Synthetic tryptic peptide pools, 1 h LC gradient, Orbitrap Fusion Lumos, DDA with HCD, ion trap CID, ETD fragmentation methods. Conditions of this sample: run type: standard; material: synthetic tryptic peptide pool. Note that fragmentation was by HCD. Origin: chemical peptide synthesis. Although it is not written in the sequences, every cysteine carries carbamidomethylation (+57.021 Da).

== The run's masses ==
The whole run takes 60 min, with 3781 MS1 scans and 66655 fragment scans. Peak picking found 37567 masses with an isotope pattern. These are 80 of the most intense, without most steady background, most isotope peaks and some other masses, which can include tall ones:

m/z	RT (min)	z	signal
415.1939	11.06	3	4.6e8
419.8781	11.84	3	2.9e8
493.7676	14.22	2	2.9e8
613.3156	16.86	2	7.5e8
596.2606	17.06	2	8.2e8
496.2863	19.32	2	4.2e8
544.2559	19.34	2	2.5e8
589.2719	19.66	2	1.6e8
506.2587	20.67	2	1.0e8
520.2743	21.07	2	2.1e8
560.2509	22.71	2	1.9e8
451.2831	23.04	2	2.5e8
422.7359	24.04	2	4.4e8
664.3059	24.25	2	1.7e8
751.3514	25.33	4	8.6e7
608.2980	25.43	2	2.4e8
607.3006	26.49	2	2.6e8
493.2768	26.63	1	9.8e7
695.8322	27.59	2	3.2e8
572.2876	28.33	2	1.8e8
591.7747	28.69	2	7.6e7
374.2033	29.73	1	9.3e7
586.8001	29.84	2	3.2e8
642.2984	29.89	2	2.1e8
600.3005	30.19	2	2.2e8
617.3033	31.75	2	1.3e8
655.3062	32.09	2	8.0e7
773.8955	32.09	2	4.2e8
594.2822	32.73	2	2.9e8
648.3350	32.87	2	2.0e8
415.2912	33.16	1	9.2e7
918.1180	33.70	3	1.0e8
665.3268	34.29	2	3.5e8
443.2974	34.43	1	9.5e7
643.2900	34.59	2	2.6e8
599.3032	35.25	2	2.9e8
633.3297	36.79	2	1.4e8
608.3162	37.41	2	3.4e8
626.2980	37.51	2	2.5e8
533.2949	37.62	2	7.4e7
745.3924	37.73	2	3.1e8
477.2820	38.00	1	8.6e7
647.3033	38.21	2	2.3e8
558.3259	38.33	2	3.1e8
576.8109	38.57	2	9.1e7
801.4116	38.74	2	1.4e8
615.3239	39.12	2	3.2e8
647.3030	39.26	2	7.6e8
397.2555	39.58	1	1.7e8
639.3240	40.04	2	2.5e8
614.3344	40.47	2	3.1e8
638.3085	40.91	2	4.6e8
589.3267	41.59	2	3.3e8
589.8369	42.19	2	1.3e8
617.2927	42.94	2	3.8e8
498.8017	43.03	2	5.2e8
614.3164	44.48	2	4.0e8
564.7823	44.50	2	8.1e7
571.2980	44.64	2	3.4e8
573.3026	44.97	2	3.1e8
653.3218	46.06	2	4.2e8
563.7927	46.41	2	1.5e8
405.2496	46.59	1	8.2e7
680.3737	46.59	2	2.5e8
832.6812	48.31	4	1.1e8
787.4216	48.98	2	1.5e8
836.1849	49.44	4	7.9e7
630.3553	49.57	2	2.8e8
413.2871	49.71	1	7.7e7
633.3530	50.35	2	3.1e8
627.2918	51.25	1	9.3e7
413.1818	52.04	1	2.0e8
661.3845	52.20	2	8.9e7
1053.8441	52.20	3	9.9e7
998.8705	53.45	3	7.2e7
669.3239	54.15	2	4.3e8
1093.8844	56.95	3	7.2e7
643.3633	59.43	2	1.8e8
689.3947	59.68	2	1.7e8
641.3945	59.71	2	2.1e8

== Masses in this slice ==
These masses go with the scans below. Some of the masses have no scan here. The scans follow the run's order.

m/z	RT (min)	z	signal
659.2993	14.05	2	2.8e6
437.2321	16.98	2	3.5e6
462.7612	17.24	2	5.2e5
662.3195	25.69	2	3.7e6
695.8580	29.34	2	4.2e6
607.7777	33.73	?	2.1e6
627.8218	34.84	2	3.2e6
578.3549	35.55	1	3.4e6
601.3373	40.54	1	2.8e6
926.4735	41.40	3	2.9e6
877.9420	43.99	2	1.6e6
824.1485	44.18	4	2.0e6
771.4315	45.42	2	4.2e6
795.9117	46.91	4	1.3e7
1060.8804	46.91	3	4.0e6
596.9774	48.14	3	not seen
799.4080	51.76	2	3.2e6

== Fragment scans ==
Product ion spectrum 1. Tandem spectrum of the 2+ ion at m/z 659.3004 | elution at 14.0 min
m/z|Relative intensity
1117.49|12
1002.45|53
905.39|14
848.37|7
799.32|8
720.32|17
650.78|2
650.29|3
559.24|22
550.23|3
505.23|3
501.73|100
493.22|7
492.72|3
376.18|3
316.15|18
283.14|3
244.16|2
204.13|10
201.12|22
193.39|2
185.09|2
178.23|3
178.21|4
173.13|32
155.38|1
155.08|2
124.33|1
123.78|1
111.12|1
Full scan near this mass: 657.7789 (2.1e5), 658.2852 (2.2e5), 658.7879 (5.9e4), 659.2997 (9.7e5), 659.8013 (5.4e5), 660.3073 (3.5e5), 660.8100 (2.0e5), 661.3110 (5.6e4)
Hits:
  SLDPGQSQEGDGK: 0.99
Peaks accounted for:
ion	m/z
y10++	501.73
y10	1002.45
a2	173.13
y11++	559.24
b2	201.12
b3	316.15
y7	720.32
y9	905.39
y11	1117.49
y2	204.13
y8	848.37
y10-NH3++	493.22
y4	376.18
y5	505.23
y11-H2O++	550.23
int PGQ	283.14
parent-H2O++	650.29
y10-H2O++	492.72
parent-NH3++	650.78
int PG	155.08

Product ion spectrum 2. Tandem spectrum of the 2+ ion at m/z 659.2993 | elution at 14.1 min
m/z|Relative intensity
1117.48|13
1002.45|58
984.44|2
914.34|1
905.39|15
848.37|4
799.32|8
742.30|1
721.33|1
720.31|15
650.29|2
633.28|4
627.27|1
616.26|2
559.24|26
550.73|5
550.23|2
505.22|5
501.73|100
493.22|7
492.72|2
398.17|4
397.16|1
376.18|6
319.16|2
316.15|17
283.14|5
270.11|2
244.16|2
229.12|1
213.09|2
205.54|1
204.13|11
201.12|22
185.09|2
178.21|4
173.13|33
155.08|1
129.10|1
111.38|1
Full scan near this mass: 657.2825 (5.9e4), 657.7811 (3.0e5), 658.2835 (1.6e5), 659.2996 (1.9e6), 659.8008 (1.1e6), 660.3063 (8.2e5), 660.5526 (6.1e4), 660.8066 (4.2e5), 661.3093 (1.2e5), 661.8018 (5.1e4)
The same precursor as scan 1 and at about the same time. Shared peaks include that scan's y5, y7, y8, y9, y10, y10++, y11 and y11++.
Hits:
  SLDPGQSQEGDGK: 0.99
Peaks accounted for:
ion	m/z
y10++	501.73
y10	1002.45
a2	173.13
y11++	559.24
b2	201.12
b3	316.15
y7	720.31
y9	905.39
y11	1117.48
y2	204.13
y10-NH3++	493.22
y4	376.18
int PGQ	283.14
y11-NH3++	550.73
y5	505.22
y8	848.37
y6	633.28
int DPGQ	398.17
y10-H2O	984.44
int DPG	270.11
parent-H2O++	650.29
y11-H2O++	550.23
y10-H2O++	492.72
y6-NH3	616.26
int DP	213.09
int DP-CO	185.09
y3	319.16
y1-H2O	129.10
int PGQSQE	627.27
y7 isotope	721.33
int LD	229.12
int PG	155.08

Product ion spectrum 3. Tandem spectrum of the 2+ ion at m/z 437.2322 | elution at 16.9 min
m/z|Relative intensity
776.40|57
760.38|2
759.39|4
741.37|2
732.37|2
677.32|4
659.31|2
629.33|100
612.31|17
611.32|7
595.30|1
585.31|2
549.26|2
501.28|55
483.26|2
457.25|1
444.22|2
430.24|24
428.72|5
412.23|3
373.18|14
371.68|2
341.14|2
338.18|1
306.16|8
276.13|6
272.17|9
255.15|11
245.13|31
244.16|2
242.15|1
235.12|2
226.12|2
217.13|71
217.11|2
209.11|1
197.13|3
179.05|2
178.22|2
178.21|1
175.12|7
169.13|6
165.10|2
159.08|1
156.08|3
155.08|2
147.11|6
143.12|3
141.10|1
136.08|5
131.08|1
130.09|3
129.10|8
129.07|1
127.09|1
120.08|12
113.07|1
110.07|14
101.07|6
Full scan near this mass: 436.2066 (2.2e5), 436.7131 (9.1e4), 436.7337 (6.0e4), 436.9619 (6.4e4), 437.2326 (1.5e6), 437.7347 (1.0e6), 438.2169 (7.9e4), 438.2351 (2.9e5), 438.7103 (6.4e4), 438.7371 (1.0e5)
Hits:
  PFQAGTPR: 0.99
Peaks accounted for:
ion	m/z
y6	629.33
a2	217.13
y7	776.40
y5	501.28
b2	245.13
y4	430.24
y6-NH3	612.31
b3	373.18
immonium F	120.08
y2-NH3	255.15
y2	272.17
y6-H2O++	306.16
y6-H2O	611.32
y1	175.12
int FQ	276.13
immonium Q	101.07
parent-NH3++	428.72
y4-H2O	412.23
y5-H2O	483.26
b4	444.22
int GT	159.08
int AG	129.07
int GT-CO	131.08

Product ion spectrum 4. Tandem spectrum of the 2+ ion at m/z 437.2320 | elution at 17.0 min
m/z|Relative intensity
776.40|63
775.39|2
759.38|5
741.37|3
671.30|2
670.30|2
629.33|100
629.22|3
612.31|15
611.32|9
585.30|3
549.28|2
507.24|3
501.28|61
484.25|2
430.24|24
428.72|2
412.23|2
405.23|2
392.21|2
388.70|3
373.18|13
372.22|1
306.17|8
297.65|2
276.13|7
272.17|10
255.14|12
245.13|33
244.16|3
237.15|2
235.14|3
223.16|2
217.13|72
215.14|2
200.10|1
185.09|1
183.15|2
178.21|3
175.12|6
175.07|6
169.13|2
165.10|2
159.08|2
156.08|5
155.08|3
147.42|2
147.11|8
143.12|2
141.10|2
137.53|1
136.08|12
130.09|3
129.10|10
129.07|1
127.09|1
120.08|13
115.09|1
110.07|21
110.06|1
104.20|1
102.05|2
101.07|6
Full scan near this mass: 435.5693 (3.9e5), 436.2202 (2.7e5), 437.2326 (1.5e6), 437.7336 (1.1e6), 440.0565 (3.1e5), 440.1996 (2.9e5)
Same precursor as scan 3 and at about the same time. The peaks in common include scan 3's b2, b3, y1, y2, y4, y5, y6 and y7.
Hits:
  PFQAGTPR: 0.99
Peaks accounted for:
ion	m/z
y6	629.33
a2	217.13
y7	776.40
y5	501.28
b2	245.13
y4	430.24
y6-NH3	612.31
b3	373.18
immonium F	120.08
y2-NH3	255.14
y2	272.17
y6-H2O	611.32
y6-H2O++	306.17
int FQ	276.13
y1	175.12
immonium Q	101.07
y7++	388.70
y4-H2O	412.23
y5-NH3	484.25
int GT	159.08
parent-NH3++	428.72
int QA	200.10
int AG	129.07

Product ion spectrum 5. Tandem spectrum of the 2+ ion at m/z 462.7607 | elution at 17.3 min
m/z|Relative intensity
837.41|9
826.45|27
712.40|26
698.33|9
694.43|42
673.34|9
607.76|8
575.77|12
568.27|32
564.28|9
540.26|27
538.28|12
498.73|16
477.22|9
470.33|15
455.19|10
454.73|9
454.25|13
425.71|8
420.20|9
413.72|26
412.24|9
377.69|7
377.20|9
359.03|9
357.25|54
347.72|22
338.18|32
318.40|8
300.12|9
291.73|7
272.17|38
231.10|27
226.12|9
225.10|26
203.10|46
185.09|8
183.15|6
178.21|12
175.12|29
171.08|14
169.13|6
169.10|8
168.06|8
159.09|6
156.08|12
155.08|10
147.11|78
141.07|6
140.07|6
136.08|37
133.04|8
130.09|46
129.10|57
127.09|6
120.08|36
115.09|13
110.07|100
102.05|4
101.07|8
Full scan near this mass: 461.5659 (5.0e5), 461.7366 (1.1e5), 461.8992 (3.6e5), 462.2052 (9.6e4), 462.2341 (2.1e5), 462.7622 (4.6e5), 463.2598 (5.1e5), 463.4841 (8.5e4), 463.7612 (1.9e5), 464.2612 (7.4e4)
Hits:
  TESHIPLK: 0.99
Peaks accounted for:
ion	m/z
immonium H	110.07
y1	147.11
y1-H2O	129.10
y3	357.25
a2	203.10
y1-NH3	130.09
y6	694.43
int SHI	338.18
b5	568.27
b2	231.10
int SH	225.10
y6++	347.72
y4	470.33
b4	455.19
b3-H2O	300.12
y7++	412.24
immonium E	102.05

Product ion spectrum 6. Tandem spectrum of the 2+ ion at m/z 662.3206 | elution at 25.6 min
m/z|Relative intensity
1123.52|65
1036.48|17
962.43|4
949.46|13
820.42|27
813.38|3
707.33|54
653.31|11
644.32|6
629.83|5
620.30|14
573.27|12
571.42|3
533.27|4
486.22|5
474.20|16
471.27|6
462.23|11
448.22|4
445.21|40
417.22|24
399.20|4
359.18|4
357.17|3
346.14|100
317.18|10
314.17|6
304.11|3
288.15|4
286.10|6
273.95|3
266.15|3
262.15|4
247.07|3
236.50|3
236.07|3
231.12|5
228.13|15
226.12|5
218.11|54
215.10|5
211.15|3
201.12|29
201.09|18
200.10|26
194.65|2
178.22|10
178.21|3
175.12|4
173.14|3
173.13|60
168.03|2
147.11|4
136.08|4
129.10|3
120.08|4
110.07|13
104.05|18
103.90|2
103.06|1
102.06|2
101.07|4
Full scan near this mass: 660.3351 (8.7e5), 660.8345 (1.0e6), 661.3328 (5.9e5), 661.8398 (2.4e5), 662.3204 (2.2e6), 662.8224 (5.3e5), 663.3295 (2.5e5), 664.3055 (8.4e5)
Hits:
  TVSSEISSAAESR: 0.99
Peaks accounted for:
ion	m/z
y11	1123.52
a2	173.13
y7	707.33
b2	201.12
y8	820.42
int AE	201.09
y10	1036.48
y6	620.30
y9	949.46
y4	462.23
parent-H2O++	653.31
int SSE-H2O	286.10
b5-H2O	486.22
y1	175.12
y5	533.27
y2	262.15
b3	288.15
b4-H2O	357.17
int SSE	304.11
immonium E	102.06

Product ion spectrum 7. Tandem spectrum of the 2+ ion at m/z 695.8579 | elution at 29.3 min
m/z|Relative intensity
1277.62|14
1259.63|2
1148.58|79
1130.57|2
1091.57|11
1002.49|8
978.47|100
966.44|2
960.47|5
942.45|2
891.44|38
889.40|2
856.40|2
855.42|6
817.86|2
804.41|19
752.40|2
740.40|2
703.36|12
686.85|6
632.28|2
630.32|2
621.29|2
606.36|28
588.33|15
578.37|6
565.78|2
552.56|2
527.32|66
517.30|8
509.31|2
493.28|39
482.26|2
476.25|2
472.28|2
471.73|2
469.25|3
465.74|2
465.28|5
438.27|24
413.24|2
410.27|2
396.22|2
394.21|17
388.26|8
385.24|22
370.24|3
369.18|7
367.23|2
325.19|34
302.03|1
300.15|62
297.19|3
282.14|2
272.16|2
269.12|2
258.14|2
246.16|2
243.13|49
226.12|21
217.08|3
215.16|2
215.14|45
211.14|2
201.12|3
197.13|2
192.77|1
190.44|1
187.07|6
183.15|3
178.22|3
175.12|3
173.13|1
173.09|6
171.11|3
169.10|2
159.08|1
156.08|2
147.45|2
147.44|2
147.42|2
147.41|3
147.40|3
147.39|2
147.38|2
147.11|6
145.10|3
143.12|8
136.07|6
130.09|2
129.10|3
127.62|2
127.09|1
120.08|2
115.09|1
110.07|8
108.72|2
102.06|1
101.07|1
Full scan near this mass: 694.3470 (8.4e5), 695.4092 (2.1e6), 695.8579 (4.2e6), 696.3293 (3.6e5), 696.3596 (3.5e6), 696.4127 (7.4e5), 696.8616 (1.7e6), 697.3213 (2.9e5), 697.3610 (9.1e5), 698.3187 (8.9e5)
Hits:
  IEGLSSTDAEQLK: 0.99
Peaks accounted for:
ion	m/z
y9	978.47
y11	1148.58
b3	300.15
b2	243.13
a2	215.14
y8	891.44
a4	385.24
y7	804.41
y5	588.33
y12	1277.62
y6	703.36
y4	517.30
y3	388.26
int GL-CO	143.12
y1	147.11
parent-H2O++	686.85
int EG	187.07
y9-H2O	960.47
y1-H2O	129.10
int TD	217.08
int GL	171.11
y3-H2O	370.24
int LS	201.12
int GLS	258.14
b3-H2O	282.14
a3	272.16
b4	413.24
y11-H2O++	565.78
b9-H2O	856.40
y11-H2O	1130.57
b5-H2O	482.26
y1-NH3	130.09
int LS-CO	173.13
int EG-CO	159.08
immonium E	102.06
immonium Q	101.07

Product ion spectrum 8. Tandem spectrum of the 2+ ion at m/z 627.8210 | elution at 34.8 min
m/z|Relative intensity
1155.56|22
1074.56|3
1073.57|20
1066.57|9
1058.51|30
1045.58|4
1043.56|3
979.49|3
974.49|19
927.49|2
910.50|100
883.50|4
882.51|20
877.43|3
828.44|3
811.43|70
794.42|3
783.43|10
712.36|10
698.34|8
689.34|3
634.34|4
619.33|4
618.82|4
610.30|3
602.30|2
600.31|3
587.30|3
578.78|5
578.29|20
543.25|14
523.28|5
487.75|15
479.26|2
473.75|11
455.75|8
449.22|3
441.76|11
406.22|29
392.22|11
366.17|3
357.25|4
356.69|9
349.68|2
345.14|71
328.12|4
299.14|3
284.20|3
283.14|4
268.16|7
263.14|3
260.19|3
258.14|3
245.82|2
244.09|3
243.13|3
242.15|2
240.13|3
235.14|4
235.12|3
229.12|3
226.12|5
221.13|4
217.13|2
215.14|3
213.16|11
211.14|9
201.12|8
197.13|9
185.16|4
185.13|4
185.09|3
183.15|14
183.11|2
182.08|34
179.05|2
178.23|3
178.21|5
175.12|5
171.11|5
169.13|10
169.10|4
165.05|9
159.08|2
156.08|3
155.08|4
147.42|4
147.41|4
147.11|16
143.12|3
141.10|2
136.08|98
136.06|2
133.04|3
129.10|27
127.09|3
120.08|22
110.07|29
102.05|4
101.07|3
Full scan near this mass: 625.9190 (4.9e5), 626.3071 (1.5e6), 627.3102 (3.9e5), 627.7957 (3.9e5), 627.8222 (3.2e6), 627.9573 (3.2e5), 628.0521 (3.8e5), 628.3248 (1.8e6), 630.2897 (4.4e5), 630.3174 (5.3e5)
Hits:
  VPTERDLVYY: 0.99
Peaks accounted for:
ion	m/z
b8	910.50
immonium Y	136.08
y2	345.14
b7	811.43
y1	182.08
y8	1058.51
b7++	406.22
y9	1155.56
a8	882.51
y9++	578.29
b9	1073.57
int LV	213.16
a2	169.13
int PTERDL	712.36
a7	783.43
b2	197.13
b6	698.34
b8++	455.75
int DL-CO	201.12
y9++ isotope	578.78
int VY-CO	235.14
immonium E	102.05
int LV-CO	185.16
parent-H2O++	618.82
parent-H2O++ isotope	619.33
a9	1045.58
a8 isotope	883.50
b9 isotope	1074.56
int DL	229.12
b7-NH3	794.42
y6	828.44
int VY	263.14
b6++	349.68

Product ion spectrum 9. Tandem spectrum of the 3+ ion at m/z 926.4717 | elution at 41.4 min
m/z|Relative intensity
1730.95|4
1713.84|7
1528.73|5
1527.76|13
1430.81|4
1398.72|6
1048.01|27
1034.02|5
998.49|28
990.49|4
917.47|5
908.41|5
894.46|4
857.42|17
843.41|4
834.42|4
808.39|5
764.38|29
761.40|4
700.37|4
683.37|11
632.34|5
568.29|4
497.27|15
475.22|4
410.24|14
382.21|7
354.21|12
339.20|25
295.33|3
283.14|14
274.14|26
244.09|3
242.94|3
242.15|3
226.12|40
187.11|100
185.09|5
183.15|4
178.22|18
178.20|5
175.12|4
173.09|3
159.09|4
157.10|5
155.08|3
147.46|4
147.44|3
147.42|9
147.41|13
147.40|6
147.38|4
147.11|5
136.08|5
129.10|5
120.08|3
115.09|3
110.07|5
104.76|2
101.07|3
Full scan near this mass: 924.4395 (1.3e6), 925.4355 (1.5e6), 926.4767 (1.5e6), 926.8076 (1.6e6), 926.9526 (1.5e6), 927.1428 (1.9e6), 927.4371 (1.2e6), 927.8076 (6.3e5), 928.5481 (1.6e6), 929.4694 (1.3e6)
Hits:
  TALSNSPHSRYLAEWPQGVPQLASPA: 0.90
Peaks accounted for:
ion	m/z
y2	187.11
int PQ	226.12
b14++	764.38
b18++	998.49
b19++	1048.01
y3	274.14
int PQL	339.20
b15++	857.42
int PQLAS	497.27
int PQLA	410.24
int PQG	283.14
b14	1527.76
y7	683.37
int PQGV	382.21
b15	1713.84
b13	1398.72
b8	808.39
int GV	157.10
immonium H	110.07
int SP	185.09
int GV-CO	129.10
immonium Y	136.08
immonium W	159.09
b2	173.09
int QL	242.15
b2-H2O	155.08
immonium Q	101.07

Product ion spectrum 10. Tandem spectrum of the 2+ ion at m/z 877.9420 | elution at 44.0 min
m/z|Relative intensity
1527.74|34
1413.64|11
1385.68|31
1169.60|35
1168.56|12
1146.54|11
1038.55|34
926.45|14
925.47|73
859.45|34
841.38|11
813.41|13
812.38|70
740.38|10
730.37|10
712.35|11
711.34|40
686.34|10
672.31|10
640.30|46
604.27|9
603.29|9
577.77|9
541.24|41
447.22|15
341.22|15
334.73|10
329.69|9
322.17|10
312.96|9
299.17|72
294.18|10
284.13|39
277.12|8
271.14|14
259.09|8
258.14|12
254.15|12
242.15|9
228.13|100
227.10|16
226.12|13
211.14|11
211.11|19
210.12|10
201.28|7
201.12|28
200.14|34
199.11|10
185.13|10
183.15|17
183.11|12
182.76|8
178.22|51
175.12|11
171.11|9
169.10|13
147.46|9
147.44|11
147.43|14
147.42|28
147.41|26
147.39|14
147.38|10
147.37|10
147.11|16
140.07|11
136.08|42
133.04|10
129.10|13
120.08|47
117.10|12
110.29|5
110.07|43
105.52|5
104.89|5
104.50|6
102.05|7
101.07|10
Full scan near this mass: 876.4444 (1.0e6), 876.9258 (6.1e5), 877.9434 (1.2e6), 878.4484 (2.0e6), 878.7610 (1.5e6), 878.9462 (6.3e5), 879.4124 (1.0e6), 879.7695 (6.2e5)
Hits:
  VQAASEMLLTAVQEHGA: 0.99
Peaks accounted for:
ion	m/z
b2	228.13
y9	925.47
b3	299.17
y8	812.38
y6	640.30
immonium H	110.07
y5	541.24
y7	711.34
y3	284.13
y11	1169.60
y10	1038.55
a2	200.14
y15	1527.74
y13	1385.68
b2-NH3	211.11
b9-NH3	926.45
int QAA	271.14
y7 isotope	712.35
immonium Q	101.07
b2-H2O	210.12
int AV	171.11
immonium E	102.05

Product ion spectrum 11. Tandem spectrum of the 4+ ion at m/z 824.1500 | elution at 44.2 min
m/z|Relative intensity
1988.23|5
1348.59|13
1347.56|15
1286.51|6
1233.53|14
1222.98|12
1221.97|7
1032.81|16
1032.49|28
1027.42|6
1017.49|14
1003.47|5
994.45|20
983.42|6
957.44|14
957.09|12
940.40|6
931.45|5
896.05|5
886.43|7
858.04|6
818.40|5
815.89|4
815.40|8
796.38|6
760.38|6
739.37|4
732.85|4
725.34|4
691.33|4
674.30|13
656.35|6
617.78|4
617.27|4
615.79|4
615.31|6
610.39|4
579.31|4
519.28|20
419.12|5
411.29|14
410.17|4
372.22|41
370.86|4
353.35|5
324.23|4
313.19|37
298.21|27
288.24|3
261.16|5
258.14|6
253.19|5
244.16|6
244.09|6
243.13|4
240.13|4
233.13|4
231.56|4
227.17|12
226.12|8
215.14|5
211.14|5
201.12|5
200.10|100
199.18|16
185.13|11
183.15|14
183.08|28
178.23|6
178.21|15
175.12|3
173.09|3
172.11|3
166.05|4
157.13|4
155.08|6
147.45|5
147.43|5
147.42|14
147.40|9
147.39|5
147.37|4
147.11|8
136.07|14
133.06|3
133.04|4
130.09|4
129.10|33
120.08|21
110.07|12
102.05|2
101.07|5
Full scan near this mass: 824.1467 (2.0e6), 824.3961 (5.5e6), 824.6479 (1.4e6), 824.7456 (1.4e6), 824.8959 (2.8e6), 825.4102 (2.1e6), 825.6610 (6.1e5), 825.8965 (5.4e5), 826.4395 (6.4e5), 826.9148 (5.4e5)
Hits:
  AQILALLKSESSSSCEELNSEMTEHFPQK: 0.90
Peaks accounted for:
ion	m/z
b2	200.10
y3	372.22
b3	313.19
y1-H2O	129.10
b2-NH3	183.08
int ILA	298.21
immonium F	120.08
y26+++	994.45
y4	519.28
int IL-CO	199.18
y11	1347.56
int ILAL	411.29
y8	1017.49
y10	1233.53
y11++	674.30
int IL	227.17
immonium H	110.07
int LA	185.13
y1	147.11
int PQ	226.12
y7	886.43
y21++	1221.97
y16++	983.42
y2-NH3	258.14
y5	656.35
immonium Q	101.07
int EL-CO	215.14
int CEE	419.12
int EL	243.13
y10++	617.27
immonium C(cam)	133.04
b6	610.39
int LA-CO	157.13
y10++ isotope	617.78
y1-NH3	130.09
a2	172.11
immonium E	102.05

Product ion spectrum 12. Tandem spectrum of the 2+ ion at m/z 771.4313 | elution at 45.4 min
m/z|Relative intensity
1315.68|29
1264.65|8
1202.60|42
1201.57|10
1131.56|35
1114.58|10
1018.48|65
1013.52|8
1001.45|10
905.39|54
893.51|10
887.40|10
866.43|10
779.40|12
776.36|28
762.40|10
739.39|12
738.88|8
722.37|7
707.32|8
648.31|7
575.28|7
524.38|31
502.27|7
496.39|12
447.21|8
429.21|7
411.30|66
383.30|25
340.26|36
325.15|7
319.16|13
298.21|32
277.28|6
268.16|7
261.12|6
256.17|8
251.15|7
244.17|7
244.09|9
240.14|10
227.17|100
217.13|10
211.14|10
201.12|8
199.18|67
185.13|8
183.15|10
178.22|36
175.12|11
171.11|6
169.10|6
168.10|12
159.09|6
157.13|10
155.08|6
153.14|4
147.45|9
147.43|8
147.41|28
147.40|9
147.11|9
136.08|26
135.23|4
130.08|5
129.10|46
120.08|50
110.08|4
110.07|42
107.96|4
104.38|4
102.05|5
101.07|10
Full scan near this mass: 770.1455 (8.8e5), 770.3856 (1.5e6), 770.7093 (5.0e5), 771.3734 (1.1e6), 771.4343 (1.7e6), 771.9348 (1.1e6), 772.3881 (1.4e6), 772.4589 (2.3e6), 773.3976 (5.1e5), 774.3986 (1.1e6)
Hits:
  LLIALLESNQQKDG: 0.99
Peaks accounted for:
ion	m/z
b2	227.17
a2	199.18
b4	411.30
y9	1018.48
y8	905.39
y11	1202.60
b3	340.26
y10	1131.56
int LIA	298.21
b5	524.38
y12	1315.68
y7	776.36
a4	383.30
y3	319.16
a5	496.39
y9-NH3	1001.45
y8-H2O	887.40
int IA-CO	157.13
immonium Q	101.07
int IA	185.13
y4	447.21
y4-H2O	429.21
y5	575.28
immonium E	102.05

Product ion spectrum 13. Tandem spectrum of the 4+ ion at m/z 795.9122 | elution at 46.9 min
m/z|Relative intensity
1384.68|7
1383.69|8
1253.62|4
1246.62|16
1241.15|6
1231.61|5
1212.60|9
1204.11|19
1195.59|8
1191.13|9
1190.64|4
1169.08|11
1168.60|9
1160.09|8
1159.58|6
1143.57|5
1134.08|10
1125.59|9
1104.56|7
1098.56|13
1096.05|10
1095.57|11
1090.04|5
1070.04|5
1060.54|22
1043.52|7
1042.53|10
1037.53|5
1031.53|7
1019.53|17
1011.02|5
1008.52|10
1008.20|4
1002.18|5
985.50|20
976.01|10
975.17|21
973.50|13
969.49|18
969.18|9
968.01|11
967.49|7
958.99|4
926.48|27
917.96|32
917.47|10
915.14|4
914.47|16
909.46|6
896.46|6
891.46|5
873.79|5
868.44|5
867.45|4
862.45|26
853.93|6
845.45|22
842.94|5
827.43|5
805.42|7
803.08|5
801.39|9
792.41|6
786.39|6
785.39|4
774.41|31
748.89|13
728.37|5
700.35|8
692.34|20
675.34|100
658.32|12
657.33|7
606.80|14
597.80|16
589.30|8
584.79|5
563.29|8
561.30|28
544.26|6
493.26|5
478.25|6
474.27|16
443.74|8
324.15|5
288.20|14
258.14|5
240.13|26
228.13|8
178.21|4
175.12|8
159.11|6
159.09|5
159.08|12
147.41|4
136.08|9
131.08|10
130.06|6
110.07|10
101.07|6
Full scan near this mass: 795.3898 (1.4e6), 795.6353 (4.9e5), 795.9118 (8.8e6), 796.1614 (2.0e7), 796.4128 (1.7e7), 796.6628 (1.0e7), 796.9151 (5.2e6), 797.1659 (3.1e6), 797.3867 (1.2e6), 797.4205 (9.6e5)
Hits:
  ASVYAAHTLAGTSVQNILHWSQAVNSGELR: 0.99
Peaks accounted for:
ion	m/z
y6	675.34
y16-NH3++	917.96
y7	774.41
y5	561.30
y16++	926.48
y15++	862.45
b3-H2O	240.13
y8	845.45
y10	1060.54
y27+++	975.17
y12++	692.34
b10	985.50
b23++	1204.11
y18++	1019.53
y4	474.27
y11	1246.62
b9	914.47
y2	288.20
b13-H2O++	606.80
y20++	1098.56
y9	973.50
y13++	748.89
y6-NH3	658.32
b2	159.08
b21-H2O++	1095.57
b19++	968.01
b22++ isotope	1169.08
b11	1042.53
a2	131.08
immonium H	110.07
y17++	976.01
b21-NH3++	1096.05
y21++	1134.08
y16-H2O++	917.47
b8	801.39
b13-H2O	1212.60
b22++	1168.60
y22++ isotope	1191.13
immonium Y	136.08
b12-H2O	1125.59
y12	1383.69
b6	563.29
b23-NH3++	1195.59
y1	175.12
int VQ	228.13
b22-NH3++	1160.09
b7	700.35
y6-H2O	657.33
y14++	805.42
b10-H2O	967.49
y12 isotope	1384.68
b21++	1104.56
y10-NH3	1043.52
b16++	786.39
b9-H2O	896.46
y23++	1241.15
y9-H2O++	478.25
b22-H2O++	1159.58
immonium Q	101.07
y15-NH3++	853.93
y20-NH3++	1090.04
immonium W	159.09
b3	258.14
b23+++	803.08
y19++	1070.04
b10++	493.26
b12	1143.57
y8-H2O	827.43
int HW	324.15
b17++	842.94
y18-NH3++	1011.02
y28+++	1008.20
b19-H2O++	958.99
b24++	1253.62
y22++	1190.64

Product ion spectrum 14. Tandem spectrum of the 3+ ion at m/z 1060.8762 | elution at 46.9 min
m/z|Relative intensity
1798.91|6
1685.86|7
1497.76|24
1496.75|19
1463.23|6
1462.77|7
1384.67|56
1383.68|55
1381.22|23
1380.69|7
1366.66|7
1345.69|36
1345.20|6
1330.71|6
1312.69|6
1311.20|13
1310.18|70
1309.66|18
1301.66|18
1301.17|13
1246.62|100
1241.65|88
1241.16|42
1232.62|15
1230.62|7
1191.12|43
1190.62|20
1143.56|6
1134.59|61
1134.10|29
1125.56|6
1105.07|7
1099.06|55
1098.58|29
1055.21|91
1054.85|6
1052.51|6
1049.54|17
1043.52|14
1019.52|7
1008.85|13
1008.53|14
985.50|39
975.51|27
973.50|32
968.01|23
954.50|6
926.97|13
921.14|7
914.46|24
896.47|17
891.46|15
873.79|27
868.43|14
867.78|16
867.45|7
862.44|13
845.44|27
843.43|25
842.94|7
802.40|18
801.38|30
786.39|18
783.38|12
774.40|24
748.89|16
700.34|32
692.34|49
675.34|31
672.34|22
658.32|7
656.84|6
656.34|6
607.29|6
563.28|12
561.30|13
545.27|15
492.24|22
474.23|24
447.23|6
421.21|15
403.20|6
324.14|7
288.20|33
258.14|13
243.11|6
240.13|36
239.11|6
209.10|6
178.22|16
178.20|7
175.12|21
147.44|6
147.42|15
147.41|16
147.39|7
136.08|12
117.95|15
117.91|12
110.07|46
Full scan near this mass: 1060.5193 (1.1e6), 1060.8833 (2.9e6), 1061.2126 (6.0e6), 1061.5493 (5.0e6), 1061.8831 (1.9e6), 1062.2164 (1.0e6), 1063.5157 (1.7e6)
The same neutral mass as scan 13, in a different charge state and at about the same time. The peaks in common include scan 13's y12++, y13++, y15++, y18++, y20++, y21++, y22++ and y23++.
Hits:
  ASVYAAHTLAGTSVQNILHWSQAVNSGELR: 0.99
Peaks accounted for:
ion	m/z
y11	1246.62
parent-NH3+++	1055.21
y23++ isotope	1241.65
y21++ isotope	1134.59
y12 isotope	1384.67
y12	1383.68
y12++	692.34
immonium H	110.07
y22++ isotope	1191.12
y23++	1241.16
b10	985.50
b3-H2O	240.13
b26-NH3++	1345.69
y2	288.20
b7	700.34
y9	973.50
y6	675.34
b8	801.38
y20++	1098.58
y21++	1134.10
y8	845.44
b5-H2O	474.23
b9	914.46
y7	774.40
y13 isotope	1497.76
b19++	968.01
b5	492.24
a7	672.34
y1	175.12
y22++	1190.62
y13	1496.75
b25-H2O++	1301.66
b8 isotope	802.40
y24++	1309.66
b16++	786.39
b9-H2O	896.47
y13++	748.89
y23-NH3++	1232.62
b6-H2O	545.27
b4	421.21
y10-NH3	1043.52
y15++	862.44
y24-NH3++	1301.17
b3	258.14
y5	561.30
immonium Y	136.08
b8-H2O	783.38
b6	563.28
b17++	842.94
b13	1230.62
y26++	1380.69
int HW	324.14
y6-NH3	658.32
y18++	1019.52
y12-NH3	1366.66
b12	1143.56
b4-H2O	403.20
b12-H2O	1125.56
b14-H2O++ isotope	656.84
parent-H2O+++	1054.85
y25++	1345.20
int HT	239.11
b14-H2O++	656.34
b20-NH3++	1052.51
int AH	209.10
int QN	243.11

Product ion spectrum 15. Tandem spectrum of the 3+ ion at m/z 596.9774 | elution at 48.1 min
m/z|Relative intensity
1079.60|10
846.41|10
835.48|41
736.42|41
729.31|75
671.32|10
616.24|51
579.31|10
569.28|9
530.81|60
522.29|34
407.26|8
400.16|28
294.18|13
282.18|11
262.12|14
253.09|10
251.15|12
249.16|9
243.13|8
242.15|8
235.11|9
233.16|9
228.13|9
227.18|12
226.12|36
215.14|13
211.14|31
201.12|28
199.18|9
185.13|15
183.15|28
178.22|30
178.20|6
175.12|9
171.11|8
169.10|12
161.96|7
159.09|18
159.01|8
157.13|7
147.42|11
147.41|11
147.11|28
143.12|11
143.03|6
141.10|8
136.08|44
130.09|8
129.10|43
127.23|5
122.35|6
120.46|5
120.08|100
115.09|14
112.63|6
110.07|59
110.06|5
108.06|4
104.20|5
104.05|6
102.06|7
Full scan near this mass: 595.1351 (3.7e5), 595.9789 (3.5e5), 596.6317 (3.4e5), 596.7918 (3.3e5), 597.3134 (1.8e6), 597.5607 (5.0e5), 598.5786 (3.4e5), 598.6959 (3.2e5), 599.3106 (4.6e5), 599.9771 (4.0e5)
Hits:
  DHFSELPQVDTILFK: 0.99
Peaks accounted for:
ion	m/z
immonium F	120.08
b6	729.31
y9++	530.81
immonium H	110.07
b5	616.24
y1-H2O	129.10
y7	835.48
y6	736.42
int PQ	226.12
y9-NH3++	522.29
int LP	211.14
y1	147.11
b3	400.16
int LP-CO	183.15
int TI	215.14
y2	294.18
int IL	227.18
b2	253.09
int FS	235.11
int IL-CO	199.18
int QV	228.13
y3	407.26
int EL	243.13
y1-NH3	130.09
immonium E	102.06

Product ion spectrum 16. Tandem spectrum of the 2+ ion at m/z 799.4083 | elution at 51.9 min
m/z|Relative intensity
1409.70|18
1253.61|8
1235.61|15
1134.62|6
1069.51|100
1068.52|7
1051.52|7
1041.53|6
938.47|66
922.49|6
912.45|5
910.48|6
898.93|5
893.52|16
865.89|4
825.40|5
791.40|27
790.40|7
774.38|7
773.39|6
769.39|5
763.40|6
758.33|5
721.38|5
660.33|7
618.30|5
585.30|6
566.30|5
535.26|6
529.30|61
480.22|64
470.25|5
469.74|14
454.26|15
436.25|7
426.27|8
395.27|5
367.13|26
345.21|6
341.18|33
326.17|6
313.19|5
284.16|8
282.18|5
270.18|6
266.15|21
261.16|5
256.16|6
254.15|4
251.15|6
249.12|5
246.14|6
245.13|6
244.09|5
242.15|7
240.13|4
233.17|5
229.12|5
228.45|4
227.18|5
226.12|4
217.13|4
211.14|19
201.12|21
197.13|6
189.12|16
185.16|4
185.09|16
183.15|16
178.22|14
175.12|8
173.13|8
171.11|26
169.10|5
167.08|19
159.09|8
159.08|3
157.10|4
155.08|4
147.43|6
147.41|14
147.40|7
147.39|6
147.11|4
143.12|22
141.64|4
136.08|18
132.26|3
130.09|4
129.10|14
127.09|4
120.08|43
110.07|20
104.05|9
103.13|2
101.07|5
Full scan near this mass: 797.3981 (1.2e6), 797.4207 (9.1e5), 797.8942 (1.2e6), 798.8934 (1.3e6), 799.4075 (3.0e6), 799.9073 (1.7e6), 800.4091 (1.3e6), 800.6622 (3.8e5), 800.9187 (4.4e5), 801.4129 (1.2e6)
Hits:
  NDHLPTIFMPSVGLG: 0.99
Peaks accounted for:
ion	m/z
b9	1069.51
b8	938.47
b4	480.22
y6	529.30
immonium F	120.08
int PSVG	341.18
b7	791.40
y2-H2O	171.11
b3	367.13
int PSV-H2O	266.15
immonium H	110.07
int PS-H2O	167.08
int LP	211.14
b13	1409.70
y2	189.12
int LP-CO	183.15
int PS	185.09
int PSVGL	454.26
b8++	469.74
int VG-CO	129.10
immonium M	104.05
int PSV	284.16
b11	1253.61
y7	660.33
b7-NH3	774.38
parent-H2O++	790.40
y3	246.14
b7-H2O	773.39
b9++	535.26
a8	910.48
int VGL	270.18
int HL	251.15
a7	763.40
a9	1041.53
y4	345.21
b8++ isotope	470.25
int IF	261.16
int IF-CO	233.17
int VG	157.10

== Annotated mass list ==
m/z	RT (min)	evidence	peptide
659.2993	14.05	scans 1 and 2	SLDPGQSQEGDGK
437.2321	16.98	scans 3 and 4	PFQAGTPR
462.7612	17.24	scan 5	TESHIPLK
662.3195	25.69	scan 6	TVSSEISSAAESR
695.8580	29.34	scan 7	IEGLSSTDAEQLK
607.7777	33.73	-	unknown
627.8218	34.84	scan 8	VPTERDLVYY
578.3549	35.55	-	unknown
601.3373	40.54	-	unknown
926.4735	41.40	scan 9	TALSNSPHSRYLAEWPQGVPQLASPA
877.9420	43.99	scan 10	VQAASEMLLTAVQEHGA
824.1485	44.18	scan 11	AQILALLKSESSSSCEELNSEMTEHFPQK
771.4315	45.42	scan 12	LLIALLESNQQKDG
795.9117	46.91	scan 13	ASVYAAHTLAGTSVQNILHWSQAVNSGELR
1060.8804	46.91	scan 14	ASVYAAHTLAGTSVQNILHWSQAVNSGELR
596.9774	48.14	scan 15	DHFSELPQVDTILFK
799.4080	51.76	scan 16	NDHLPTIFMPSVGLG